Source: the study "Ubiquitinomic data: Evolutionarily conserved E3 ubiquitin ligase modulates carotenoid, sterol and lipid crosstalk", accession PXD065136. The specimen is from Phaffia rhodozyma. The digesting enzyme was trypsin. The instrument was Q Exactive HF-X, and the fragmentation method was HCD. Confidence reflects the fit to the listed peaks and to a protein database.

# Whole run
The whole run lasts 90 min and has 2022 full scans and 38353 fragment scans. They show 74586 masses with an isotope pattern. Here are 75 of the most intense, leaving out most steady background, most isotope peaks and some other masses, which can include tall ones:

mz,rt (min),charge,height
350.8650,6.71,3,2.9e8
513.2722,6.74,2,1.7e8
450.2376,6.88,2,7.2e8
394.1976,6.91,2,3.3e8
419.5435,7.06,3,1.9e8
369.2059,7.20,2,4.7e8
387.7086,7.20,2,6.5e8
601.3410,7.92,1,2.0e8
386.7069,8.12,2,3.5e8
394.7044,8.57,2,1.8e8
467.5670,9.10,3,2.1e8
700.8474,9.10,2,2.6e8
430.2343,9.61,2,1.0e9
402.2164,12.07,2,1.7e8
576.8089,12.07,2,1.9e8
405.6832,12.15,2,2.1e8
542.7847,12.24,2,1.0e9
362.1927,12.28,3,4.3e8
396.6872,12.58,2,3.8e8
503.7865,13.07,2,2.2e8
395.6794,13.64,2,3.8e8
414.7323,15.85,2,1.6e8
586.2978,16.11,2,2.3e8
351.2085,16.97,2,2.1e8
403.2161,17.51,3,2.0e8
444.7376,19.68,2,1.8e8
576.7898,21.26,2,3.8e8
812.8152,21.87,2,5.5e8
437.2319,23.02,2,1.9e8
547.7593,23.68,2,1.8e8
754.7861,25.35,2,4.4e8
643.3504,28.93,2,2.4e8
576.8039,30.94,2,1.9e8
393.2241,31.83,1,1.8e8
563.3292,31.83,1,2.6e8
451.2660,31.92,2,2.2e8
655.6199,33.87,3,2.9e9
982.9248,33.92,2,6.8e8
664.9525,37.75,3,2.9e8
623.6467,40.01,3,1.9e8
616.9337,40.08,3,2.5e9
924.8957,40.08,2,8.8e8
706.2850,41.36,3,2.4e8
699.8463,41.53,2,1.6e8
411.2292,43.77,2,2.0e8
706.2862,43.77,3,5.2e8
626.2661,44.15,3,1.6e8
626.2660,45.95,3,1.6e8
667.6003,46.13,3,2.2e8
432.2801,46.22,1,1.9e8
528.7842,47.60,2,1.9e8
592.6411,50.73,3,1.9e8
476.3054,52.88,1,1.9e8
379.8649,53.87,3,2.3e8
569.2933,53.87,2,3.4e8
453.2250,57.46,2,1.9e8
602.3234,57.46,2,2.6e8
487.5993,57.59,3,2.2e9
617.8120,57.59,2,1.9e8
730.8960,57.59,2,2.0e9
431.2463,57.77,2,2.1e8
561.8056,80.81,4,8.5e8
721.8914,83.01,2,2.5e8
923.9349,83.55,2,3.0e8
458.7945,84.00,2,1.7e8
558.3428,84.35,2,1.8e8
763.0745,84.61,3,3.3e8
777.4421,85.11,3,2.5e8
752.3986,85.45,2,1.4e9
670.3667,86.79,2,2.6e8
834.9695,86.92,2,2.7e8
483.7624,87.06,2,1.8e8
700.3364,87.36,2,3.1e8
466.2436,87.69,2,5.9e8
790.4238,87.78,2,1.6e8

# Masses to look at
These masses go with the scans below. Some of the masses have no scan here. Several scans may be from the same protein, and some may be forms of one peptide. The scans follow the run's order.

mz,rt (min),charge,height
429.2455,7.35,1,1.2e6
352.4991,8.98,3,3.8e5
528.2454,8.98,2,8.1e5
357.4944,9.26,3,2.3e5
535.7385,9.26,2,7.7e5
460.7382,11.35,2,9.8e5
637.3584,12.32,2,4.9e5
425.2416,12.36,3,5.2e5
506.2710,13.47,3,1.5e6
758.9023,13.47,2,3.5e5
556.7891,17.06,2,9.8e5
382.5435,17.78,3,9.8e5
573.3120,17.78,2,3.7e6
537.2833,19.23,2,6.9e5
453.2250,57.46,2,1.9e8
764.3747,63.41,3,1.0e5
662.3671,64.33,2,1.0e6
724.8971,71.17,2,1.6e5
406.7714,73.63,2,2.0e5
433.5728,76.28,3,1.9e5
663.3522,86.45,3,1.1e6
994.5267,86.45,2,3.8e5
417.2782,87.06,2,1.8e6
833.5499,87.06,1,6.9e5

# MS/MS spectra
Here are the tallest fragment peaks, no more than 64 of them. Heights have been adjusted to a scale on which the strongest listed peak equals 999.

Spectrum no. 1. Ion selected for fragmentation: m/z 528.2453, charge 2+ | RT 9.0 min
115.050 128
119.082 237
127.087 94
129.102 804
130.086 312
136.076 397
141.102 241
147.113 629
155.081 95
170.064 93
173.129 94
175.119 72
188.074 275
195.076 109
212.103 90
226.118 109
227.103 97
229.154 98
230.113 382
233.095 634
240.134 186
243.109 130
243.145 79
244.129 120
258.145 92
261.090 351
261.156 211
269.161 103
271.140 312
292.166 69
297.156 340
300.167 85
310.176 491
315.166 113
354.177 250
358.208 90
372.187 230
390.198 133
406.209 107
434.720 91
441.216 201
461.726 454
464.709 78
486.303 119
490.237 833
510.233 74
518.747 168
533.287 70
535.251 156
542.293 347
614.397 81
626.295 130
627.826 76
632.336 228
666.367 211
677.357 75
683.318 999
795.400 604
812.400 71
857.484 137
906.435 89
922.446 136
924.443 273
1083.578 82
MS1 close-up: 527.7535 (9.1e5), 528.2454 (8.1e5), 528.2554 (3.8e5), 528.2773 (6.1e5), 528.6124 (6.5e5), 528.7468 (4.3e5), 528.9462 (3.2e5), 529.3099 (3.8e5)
Proposed peptide: MEYK[GG]ENK
Confidence: very high
Source protein: Clathrin assembly protein AP180 and related proteins, contain ENTH domain (A0A0F7SL50, Phaffia rhodozyma)
Interpreted peaks:
y1-H2O 129.102
a2 233.095
y1 147.113
y5 795.400
Y immonium 136.076
b2 261.090
y1-NH3 130.086
y6 924.443
y3-H2O 372.187
y4 632.336
y2 261.156
internal EYK[GG] 535.251
y3 390.198
y2-NH3 244.129
y6-H2O 906.435
y2-H2O 243.145
Probable co-eluting peptide: TQVGNPEGADKPNKK, 3+, precursor 528.28. Ions: b2 230.113, y4 486.303, y5 614.397, y8 857.484, y10 1083.578

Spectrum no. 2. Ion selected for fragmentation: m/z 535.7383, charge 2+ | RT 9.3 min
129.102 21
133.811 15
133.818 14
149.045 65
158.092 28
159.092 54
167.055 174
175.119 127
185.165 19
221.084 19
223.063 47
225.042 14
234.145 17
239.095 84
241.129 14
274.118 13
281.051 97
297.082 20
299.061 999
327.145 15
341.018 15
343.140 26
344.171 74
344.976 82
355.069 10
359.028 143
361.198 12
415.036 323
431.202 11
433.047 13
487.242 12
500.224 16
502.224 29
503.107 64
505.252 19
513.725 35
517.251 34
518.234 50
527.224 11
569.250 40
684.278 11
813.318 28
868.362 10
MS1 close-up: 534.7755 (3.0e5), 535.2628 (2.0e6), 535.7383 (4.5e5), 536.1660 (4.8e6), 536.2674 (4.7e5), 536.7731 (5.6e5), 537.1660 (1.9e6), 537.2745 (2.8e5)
Proposed peptide: TREDYC[Carbamidomethyl]AR
Confidence: high
Source protein: Uncharacterized conserved protein (A0A0F7SF54, Phaffia rhodozyma)
Interpreted peaks:
y1 175.119
y4 569.250
b4 502.224
y1-NH3 158.092
y6 813.318
b2-NH3 241.129
parent-NH3^2+ 527.224
y5 684.278

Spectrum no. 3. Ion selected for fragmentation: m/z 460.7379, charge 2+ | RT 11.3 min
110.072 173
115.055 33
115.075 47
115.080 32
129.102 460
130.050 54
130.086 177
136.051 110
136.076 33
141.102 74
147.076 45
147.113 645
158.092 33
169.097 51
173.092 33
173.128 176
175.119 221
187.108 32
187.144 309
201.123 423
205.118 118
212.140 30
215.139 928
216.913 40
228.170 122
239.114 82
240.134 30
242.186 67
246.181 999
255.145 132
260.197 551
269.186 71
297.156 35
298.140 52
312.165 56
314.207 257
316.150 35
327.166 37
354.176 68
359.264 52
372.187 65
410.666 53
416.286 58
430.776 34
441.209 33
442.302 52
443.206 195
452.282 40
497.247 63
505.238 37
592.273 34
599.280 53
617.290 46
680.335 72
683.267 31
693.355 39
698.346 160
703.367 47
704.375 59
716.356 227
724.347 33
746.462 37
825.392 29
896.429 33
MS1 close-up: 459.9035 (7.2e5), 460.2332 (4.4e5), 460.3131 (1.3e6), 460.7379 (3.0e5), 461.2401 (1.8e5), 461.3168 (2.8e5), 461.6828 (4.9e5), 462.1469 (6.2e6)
Proposed peptide: not identified

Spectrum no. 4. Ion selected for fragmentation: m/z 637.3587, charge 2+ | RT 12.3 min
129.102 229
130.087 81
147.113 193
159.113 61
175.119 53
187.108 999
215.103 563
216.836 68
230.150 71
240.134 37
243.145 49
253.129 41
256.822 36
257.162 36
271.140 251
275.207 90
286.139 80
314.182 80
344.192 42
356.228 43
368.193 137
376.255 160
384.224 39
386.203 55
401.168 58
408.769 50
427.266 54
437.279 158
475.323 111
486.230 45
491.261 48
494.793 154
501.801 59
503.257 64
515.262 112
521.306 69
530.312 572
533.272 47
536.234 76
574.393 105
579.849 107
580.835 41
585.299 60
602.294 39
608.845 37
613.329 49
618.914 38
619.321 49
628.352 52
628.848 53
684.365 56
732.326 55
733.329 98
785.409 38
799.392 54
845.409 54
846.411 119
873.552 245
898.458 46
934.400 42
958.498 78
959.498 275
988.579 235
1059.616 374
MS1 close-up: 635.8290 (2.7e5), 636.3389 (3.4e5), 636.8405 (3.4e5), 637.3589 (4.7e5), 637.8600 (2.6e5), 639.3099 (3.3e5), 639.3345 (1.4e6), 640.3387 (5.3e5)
Proposed peptide: DVADGK[GG]VVTKK
Confidence: very high
Source protein: Clathrin assembly protein AP180 and related proteins, contain ENTH domain (A0A0F7SL50, Phaffia rhodozyma)
Interpreted peaks:
a2 187.108
y9^2+ 530.312
b2 215.103
y9 1059.616
y7 873.552
y8 988.579
y1-H2O 129.102
y1 147.113
y3 376.255
y7^2+ 437.279
y8^2+ 494.793
y4 475.323
y10^2+ 579.849
y5 574.393
y2 275.207
y1-NH3 130.087
b3 286.139
internal TK 230.150
y9-H2O^2+ 521.306
b4 401.168
b7 799.392
parent-NH3^2+ 628.848
parent-H2O^2+ 628.352
y6^2+ 408.769
b8 898.458
internal ADGK[GG] 486.230

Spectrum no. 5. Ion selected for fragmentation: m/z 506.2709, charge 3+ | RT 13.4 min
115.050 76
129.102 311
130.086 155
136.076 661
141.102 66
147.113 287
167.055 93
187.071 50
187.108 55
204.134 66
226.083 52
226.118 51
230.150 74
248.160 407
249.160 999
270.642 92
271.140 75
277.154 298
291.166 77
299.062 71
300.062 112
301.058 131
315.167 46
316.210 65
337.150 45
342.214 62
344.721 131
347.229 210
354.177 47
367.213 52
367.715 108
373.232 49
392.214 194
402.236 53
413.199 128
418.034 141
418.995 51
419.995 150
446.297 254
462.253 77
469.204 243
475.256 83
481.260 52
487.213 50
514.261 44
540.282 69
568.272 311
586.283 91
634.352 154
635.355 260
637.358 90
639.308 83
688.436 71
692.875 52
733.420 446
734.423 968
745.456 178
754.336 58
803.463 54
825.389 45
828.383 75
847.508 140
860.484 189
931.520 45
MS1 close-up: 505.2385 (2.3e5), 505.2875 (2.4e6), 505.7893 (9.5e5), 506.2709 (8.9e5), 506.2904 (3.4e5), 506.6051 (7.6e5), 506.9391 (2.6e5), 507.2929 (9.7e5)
Proposed peptide: ENKDVADGK[GG]VVTK
Confidence: very high
Source protein: Clathrin assembly protein AP180 and related proteins, contain ENTH domain (A0A0F7SL50, Phaffia rhodozyma)
Interpreted peaks:
y2 248.160
b5-H2O 568.272
y1-H2O 129.102
y1 147.113
y4 446.297
b4-H2O 469.204
y3 347.229
y7 860.484
y6 745.456
y1-NH3 130.086
y5^2+ 344.721
b5 586.283
y11^2+ 637.358
b6-H2O 639.308
y2-H2O 230.150
y5 688.436
b7-H2O 754.336
b2-H2O 226.083
b4 487.213
y6^2+ 373.232
b3-H2O 354.177
y8 931.520
internal DGK[GG]V 514.261

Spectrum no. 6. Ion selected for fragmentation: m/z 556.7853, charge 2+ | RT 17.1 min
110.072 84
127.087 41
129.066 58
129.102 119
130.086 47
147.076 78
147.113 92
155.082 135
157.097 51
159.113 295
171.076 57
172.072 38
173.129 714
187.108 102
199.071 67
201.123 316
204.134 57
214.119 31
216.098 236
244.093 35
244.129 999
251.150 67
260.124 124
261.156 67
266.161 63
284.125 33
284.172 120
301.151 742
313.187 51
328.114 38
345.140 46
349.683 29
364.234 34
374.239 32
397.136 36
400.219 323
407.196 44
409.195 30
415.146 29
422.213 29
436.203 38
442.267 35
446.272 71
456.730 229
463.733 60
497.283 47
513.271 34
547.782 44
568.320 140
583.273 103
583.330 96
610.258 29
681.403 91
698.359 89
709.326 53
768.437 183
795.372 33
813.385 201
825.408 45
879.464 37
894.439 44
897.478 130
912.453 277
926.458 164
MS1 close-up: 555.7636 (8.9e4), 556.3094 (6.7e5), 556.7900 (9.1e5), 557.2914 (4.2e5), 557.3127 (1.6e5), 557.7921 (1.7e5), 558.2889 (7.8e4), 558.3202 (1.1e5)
Proposed peptide: TNESLANVHK
Confidence: high
Source protein: Phosphomevalonate kinase (A0A0F7SG81, Phaffia rhodozyma)
Interpreted peaks:
b2 216.098
y7 768.437
y5 568.320
y8 897.478
y2 284.172
y1-H2O 129.102
y1 147.113
y6 681.403
H immonium 110.072
b2-NH3 199.071
y2-H2O 266.161
y1-NH3 130.086
y4 497.283
b3 345.140
parent-H2O^2+ 547.782
b3-NH3 328.114
y8-H2O 879.464
b4-NH3 415.146

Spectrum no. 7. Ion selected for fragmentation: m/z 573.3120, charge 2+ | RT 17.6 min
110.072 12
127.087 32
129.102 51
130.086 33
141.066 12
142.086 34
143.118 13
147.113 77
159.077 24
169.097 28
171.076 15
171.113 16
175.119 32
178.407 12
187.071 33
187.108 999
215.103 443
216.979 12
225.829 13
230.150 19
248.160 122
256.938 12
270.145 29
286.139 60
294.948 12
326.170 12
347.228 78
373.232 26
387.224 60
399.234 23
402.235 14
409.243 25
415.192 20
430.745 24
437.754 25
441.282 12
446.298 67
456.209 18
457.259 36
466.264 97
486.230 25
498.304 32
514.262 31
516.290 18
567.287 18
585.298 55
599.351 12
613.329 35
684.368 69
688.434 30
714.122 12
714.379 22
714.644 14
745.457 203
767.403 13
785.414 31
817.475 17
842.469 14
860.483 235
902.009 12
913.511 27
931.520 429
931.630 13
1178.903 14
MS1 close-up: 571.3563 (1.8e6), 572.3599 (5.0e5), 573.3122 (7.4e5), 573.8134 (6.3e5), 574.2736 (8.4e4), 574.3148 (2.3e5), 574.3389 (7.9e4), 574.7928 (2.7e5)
Compared with scan 4, this peptide measures about 128.09 Da lighter. Recurring here: scan 4's b2, b3 and y1. Shifted by that mass, divided by the ion's charge: that scan's y3 to 248.160 (y2 here), y4 to 347.228 (y3 here), y5 to 446.298 (y4 here), y7 to 745.457 (y6 here), y7^2+ to 373.232 (y6^2+ here).
Proposed peptide: DVADGK[GG]VVTK
Confidence: very high
Source protein: Clathrin assembly protein AP180 and related proteins, contain ENTH domain (A0A0F7SL50, Phaffia rhodozyma)
Interpreted peaks:
a2 187.108
b2 215.103
y8 931.520
y7 860.483
y6 745.457
y2 248.160
y8^2+ 466.264
y3 347.228
y1 147.113
y4 446.298
b3 286.139
y1-H2O 129.102
y8-H2O^2+ 457.259
internal AD 187.071
y1-NH3 130.086
internal GK[GG]VV 498.304
internal DGK[GG]V 514.262
y5 688.434
y8-H2O 913.511
y6^2+ 373.232
internal ADGK[GG] 486.230
y7^2+ 430.745
internal AD-CO 159.077
internal GK[GG]V 399.234
internal DGK[GG] 415.192
y2-H2O 230.150
internal VA 171.113
y7-H2O 842.469
internal VA-CO 143.118
internal K[GG]VV 441.282

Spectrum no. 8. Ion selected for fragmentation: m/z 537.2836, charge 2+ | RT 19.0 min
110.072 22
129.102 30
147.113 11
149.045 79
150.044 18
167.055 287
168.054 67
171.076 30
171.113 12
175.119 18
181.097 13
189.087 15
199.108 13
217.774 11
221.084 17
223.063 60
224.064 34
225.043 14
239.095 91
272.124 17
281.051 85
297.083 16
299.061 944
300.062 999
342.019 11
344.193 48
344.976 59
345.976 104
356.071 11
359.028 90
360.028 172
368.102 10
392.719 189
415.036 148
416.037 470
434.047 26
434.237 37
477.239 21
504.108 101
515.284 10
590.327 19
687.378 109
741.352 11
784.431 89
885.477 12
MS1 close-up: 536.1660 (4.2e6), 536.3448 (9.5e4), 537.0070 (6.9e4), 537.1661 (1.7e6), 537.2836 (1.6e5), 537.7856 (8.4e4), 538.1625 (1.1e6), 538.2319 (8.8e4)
Proposed peptide: TSTPPISSQR
Confidence: high
Source protein: FAD synthase (A0A0F7SRP8, Phaffia rhodozyma)
Interpreted peaks:
y7^2+ 392.719
y6 687.378
y7 784.431
y6^2+ 344.193
y8-H2O^2+ 434.237
b2-H2O 171.076
y4 477.239
y5 590.327
y1 175.119
b3-H2O 272.124
b2 189.087
y8 885.477

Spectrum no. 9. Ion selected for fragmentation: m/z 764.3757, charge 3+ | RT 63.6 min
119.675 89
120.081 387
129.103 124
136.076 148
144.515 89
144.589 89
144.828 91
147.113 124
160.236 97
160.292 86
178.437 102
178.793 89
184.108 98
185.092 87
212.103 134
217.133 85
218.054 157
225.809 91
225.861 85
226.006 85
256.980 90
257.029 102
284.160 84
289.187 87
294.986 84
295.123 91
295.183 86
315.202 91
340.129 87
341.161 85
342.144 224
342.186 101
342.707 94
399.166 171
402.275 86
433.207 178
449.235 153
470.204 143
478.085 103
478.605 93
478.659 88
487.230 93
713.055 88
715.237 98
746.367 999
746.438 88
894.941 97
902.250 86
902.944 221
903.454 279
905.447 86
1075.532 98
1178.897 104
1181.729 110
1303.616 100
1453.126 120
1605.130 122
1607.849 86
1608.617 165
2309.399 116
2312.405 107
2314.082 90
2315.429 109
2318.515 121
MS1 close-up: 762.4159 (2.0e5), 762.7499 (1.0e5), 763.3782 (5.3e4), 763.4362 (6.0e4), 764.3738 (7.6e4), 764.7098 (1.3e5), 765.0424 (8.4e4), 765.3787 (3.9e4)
Proposed peptide: NPFGAPSVAFNNSK[GG]PAEASGSK
Confidence: high
Source protein: Clathrin assembly protein AP180 and related proteins, contain ENTH domain (A0A0F7SL50, Phaffia rhodozyma)
Interpreted peaks:
y8 746.367
F immonium 120.081
b3-NH3 342.144
y17^2+ 902.944
b4-NH3 399.166
y5 449.235
b5-NH3 470.204
b2 212.103
y1 147.113
y1-H2O 129.103
b13 1303.616
a2 184.108
y10 1075.532
b5 487.230
b3-H2O 341.161
internal PSV 284.160

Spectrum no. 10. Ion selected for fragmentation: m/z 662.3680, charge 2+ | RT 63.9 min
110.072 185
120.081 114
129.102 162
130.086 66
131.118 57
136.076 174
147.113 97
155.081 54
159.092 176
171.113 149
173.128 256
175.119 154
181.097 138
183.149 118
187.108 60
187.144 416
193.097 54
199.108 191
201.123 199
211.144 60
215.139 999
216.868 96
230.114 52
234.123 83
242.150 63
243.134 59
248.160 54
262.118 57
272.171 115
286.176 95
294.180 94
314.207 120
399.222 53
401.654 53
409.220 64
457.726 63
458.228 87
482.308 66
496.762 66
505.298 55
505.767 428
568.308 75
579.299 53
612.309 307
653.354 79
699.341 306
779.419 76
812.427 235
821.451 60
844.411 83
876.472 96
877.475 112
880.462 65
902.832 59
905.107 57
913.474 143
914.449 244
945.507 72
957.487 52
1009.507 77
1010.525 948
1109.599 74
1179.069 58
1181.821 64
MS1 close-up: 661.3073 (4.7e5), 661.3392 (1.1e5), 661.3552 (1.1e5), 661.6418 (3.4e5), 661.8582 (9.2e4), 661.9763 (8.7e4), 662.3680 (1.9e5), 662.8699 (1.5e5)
Proposed peptide: TLVPTLSPENPR
Confidence: very high
Source protein: Phosphomevalonate kinase (A0A0F7SG81, Phaffia rhodozyma)
Interpreted peaks:
b2 215.139
y9 1010.525
y9^2+ 505.767
a2 187.144
y5 612.309
y6 699.341
internal LS-CO 173.128
y7 812.427
internal LS 201.123
internal PT 199.108
y1 175.119
internal PT-CO 171.113
y8 913.474
internal PT-H2O 181.097
b3 314.207
y2 272.171
y10 1109.599
y9-H2O^2+ 496.762
internal PTLS 399.222

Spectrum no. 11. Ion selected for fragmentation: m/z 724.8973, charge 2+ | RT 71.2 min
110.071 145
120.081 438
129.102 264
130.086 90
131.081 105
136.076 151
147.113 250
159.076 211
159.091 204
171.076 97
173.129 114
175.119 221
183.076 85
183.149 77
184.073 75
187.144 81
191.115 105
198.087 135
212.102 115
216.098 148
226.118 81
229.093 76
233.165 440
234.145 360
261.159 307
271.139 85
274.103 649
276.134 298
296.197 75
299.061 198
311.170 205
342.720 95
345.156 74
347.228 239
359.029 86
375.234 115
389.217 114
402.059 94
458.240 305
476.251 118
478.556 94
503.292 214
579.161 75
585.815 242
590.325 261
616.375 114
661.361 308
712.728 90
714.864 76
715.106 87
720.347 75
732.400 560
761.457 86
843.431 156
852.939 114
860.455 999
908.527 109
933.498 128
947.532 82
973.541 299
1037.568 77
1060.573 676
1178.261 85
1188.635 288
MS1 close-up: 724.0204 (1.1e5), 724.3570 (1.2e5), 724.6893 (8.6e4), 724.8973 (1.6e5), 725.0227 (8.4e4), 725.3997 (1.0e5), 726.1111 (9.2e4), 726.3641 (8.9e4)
Proposed peptide: IFQSIQAASQSIR
Confidence: very high
Source protein: Phosphomevalonate kinase (A0A0F7SG81, Phaffia rhodozyma)
Interpreted peaks:
y8 860.455
y10 1060.573
y7 732.400
a2 233.165
F immonium 120.081
y6 661.361
b2 261.159
b4-H2O 458.240
y9 973.541
internal FQ 276.134
y11 1188.635
y5 590.325
y11-H2O^2+ 585.815
y1 175.119
y4 503.292
internal AS 159.076
y8-NH3 843.431
internal QS 216.098
internal QS-H2O 198.087
b4 476.251
y3 375.234
b3 389.217
internal AS-CO 131.081
internal QAA 271.139

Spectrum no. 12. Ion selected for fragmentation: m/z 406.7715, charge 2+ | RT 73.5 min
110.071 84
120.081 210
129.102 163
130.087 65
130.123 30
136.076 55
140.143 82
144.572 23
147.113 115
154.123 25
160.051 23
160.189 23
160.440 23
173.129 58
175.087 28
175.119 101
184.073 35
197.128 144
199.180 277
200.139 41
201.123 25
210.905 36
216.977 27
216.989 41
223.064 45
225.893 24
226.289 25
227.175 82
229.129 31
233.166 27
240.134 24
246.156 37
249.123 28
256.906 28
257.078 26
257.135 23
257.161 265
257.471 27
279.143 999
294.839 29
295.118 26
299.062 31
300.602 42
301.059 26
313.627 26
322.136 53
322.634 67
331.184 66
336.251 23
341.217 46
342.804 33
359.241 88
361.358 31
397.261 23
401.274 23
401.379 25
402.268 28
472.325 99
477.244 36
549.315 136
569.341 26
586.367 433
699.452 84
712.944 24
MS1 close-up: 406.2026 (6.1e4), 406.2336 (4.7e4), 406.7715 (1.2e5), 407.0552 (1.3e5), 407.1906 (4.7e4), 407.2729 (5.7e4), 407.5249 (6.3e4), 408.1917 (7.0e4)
Proposed peptide: LLNLLAR
Confidence: very high
Source protein: Uncharacterized conserved protein (A0A0F7SF54, Phaffia rhodozyma)
Interpreted peaks:
y5 586.367
a2 199.180
y1 175.119
y4 472.325
y3 359.241
y6 699.452
b2 227.175
b3 341.217
y2 246.156
y2-NH3 229.129
y5-NH3 569.341

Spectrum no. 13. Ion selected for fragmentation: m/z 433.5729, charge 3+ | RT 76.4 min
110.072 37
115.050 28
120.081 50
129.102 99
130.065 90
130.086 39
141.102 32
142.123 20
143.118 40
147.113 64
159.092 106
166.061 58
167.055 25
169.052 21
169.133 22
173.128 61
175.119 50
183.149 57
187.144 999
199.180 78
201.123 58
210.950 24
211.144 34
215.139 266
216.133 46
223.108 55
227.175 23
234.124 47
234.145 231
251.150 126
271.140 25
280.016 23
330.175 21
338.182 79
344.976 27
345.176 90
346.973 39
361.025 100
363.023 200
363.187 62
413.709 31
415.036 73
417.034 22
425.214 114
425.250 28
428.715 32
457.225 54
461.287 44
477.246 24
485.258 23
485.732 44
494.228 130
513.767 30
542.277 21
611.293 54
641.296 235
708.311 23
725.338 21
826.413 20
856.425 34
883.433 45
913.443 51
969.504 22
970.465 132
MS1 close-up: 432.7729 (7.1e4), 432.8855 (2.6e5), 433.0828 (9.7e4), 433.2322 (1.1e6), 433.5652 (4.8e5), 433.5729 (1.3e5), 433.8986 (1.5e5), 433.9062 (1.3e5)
Proposed peptide: IHPILNWSYR
Confidence: high
Source protein: FAD synthase (A0A0F7SRP8, Phaffia rhodozyma)
Interpreted peaks:
b2 251.150
y3 425.214
W immonium 159.092
y2 338.182
y4 611.293
y1 175.119
b4 461.287
H immonium 110.072
y5-NH3 708.311
y5 725.338

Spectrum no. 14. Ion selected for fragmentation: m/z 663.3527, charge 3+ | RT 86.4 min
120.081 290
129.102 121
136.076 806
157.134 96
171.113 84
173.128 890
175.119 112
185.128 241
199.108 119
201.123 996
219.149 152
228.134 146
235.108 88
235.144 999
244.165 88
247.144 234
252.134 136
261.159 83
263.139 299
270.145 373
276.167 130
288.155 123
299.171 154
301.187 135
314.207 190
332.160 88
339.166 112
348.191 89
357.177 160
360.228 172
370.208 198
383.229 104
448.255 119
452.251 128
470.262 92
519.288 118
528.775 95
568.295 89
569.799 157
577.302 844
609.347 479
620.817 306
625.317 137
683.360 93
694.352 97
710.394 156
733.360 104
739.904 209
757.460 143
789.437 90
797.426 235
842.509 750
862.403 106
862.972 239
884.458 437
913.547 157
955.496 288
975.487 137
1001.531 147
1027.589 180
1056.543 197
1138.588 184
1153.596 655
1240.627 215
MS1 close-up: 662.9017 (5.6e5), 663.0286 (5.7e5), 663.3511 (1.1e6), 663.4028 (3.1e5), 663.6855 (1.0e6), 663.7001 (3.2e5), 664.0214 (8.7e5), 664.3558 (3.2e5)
Proposed peptide: SLLSSLFSPTASSTPHVTR
Confidence: very high
Source protein: Uncharacterized conserved protein (A0A0F7SF54, Phaffia rhodozyma)
Interpreted peaks:
b2 201.123
a2 173.128
y11^2+ 577.302
y11 1153.596
y5 609.347
y8 884.458
internal PTA 270.145
y12^2+ 620.817
F immonium 120.081
y9 955.496
y7 797.426
y12 1240.627
y10 1056.543
b3 314.207
internal SPTA 357.177
y6 710.394
internal PTA-H2O 252.134
y2 276.167
internal LSS 288.155
internal PT 199.108
y1 175.119
b4-H2O 383.229
y13^2+ 694.352
y10^2+ 528.775
b5-H2O 470.262
y11-H2O^2+ 568.295
internal SLF 348.191
internal FS 235.108
internal FSP 332.160
internal PT-CO 171.113
internal LF 261.159
Probable co-eluting peptide: IALNAPLLSLSGR, 2+, precursor 662.90. Ions: b2 185.128, y5 519.288, y8 842.509, y9 913.547, y10 1027.589

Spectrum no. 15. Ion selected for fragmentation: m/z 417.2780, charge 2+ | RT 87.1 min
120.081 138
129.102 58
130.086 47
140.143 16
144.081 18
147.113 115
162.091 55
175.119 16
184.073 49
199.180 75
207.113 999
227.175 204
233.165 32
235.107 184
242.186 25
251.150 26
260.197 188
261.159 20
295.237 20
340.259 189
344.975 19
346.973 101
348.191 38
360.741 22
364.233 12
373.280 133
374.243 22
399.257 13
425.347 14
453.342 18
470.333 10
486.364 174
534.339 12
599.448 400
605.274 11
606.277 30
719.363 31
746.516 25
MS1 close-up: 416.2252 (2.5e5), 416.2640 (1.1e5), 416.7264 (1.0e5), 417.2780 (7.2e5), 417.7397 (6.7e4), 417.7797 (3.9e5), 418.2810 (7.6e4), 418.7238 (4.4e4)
Proposed peptide: SFLLLLK
Confidence: very high
Source protein: Uncharacterized conserved protein (A0A0F7SF54, Phaffia rhodozyma)
Interpreted peaks:
a2 207.113
y5 599.448
internal LL 227.175
internal LLL 340.259
y2 260.197
b2 235.107
y4 486.364
F immonium 120.081
y3 373.280
y1 147.113
internal LL-CO 199.180
y1-H2O 129.102
y1-NH3 130.086
b3 348.191
internal FL-CO 233.165
y2-H2O 242.186
y6 746.516
internal FLL 374.243
internal FL 261.159
internal LLLL 453.342

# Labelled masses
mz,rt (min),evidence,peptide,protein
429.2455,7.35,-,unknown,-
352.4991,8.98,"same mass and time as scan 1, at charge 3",MEYK[GG]ENK,"Clathrin assembly protein AP180 and related proteins, contain ENTH domain (A0A0F7SL50)"
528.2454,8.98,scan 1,MEYK[GG]ENK,"Clathrin assembly protein AP180 and related proteins, contain ENTH domain (A0A0F7SL50)"
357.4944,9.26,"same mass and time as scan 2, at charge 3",TREDYC[Carbamidomethyl]AR,Uncharacterized conserved protein (A0A0F7SF54)
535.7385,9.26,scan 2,TREDYC[Carbamidomethyl]AR,Uncharacterized conserved protein (A0A0F7SF54)
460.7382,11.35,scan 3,unknown,-
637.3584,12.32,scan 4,DVADGK[GG]VVTKK,"Clathrin assembly protein AP180 and related proteins, contain ENTH domain (A0A0F7SL50)"
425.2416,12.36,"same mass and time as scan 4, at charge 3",DVADGK[GG]VVTKK,"Clathrin assembly protein AP180 and related proteins, contain ENTH domain (A0A0F7SL50)"
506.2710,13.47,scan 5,ENKDVADGK[GG]VVTK,"Clathrin assembly protein AP180 and related proteins, contain ENTH domain (A0A0F7SL50)"
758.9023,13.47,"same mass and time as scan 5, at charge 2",ENKDVADGK[GG]VVTK,"Clathrin assembly protein AP180 and related proteins, contain ENTH domain (A0A0F7SL50)"
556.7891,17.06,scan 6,TNESLANVHK,Phosphomevalonate kinase (A0A0F7SG81)
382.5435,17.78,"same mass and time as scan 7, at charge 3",DVADGK[GG]VVTK,"Clathrin assembly protein AP180 and related proteins, contain ENTH domain (A0A0F7SL50)"
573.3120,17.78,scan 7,DVADGK[GG]VVTK,"Clathrin assembly protein AP180 and related proteins, contain ENTH domain (A0A0F7SL50)"
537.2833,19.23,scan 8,TSTPPISSQR,FAD synthase (A0A0F7SRP8)
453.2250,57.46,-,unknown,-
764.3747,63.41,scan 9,NPFGAPSVAFNNSK[GG]PAEASGSK,"Clathrin assembly protein AP180 and related proteins, contain ENTH domain (A0A0F7SL50)"
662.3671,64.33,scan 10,TLVPTLSPENPR,Phosphomevalonate kinase (A0A0F7SG81)
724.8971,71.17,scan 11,IFQSIQAASQSIR,Phosphomevalonate kinase (A0A0F7SG81)
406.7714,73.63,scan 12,LLNLLAR,Uncharacterized conserved protein (A0A0F7SF54)
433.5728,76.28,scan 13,IHPILNWSYR,FAD synthase (A0A0F7SRP8)
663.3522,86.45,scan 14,SLLSSLFSPTASSTPHVTR,Uncharacterized conserved protein (A0A0F7SF54)
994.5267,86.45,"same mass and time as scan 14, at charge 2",SLLSSLFSPTASSTPHVTR,Uncharacterized conserved protein (A0A0F7SF54)
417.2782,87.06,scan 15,SFLLLLK,Uncharacterized conserved protein (A0A0F7SF54)
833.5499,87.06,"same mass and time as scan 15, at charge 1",SFLLLLK,Uncharacterized conserved protein (A0A0F7SF54)

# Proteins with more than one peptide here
- Scans 1, 4, 5, 7 and 9: 5 peptides of Clathrin assembly protein AP180 and related proteins, contain ENTH domain (A0A0F7SL50, Phaffia rhodozyma). These scans cover residues 301-318 and 595-616 of its 850 residues.
- Scans 2, 12, 14 and 15: 4 peptides of Uncharacterized conserved protein (A0A0F7SF54, Phaffia rhodozyma). These scans cover residues 22-40, 681-687, 1251-1258 and 1666-1672 of its 2152 residues.
- Scans 6, 10 and 11: 3 peptides of Phosphomevalonate kinase (A0A0F7SG81, Phaffia rhodozyma). These scans cover residues 164-173, 271-282 and 382-394 of its 496 residues.
- Scans 8 and 13: 2 peptides of FAD synthase (A0A0F7SRP8, Phaffia rhodozyma). These scans cover residues 20-29 and 199-208 of its 308 residues.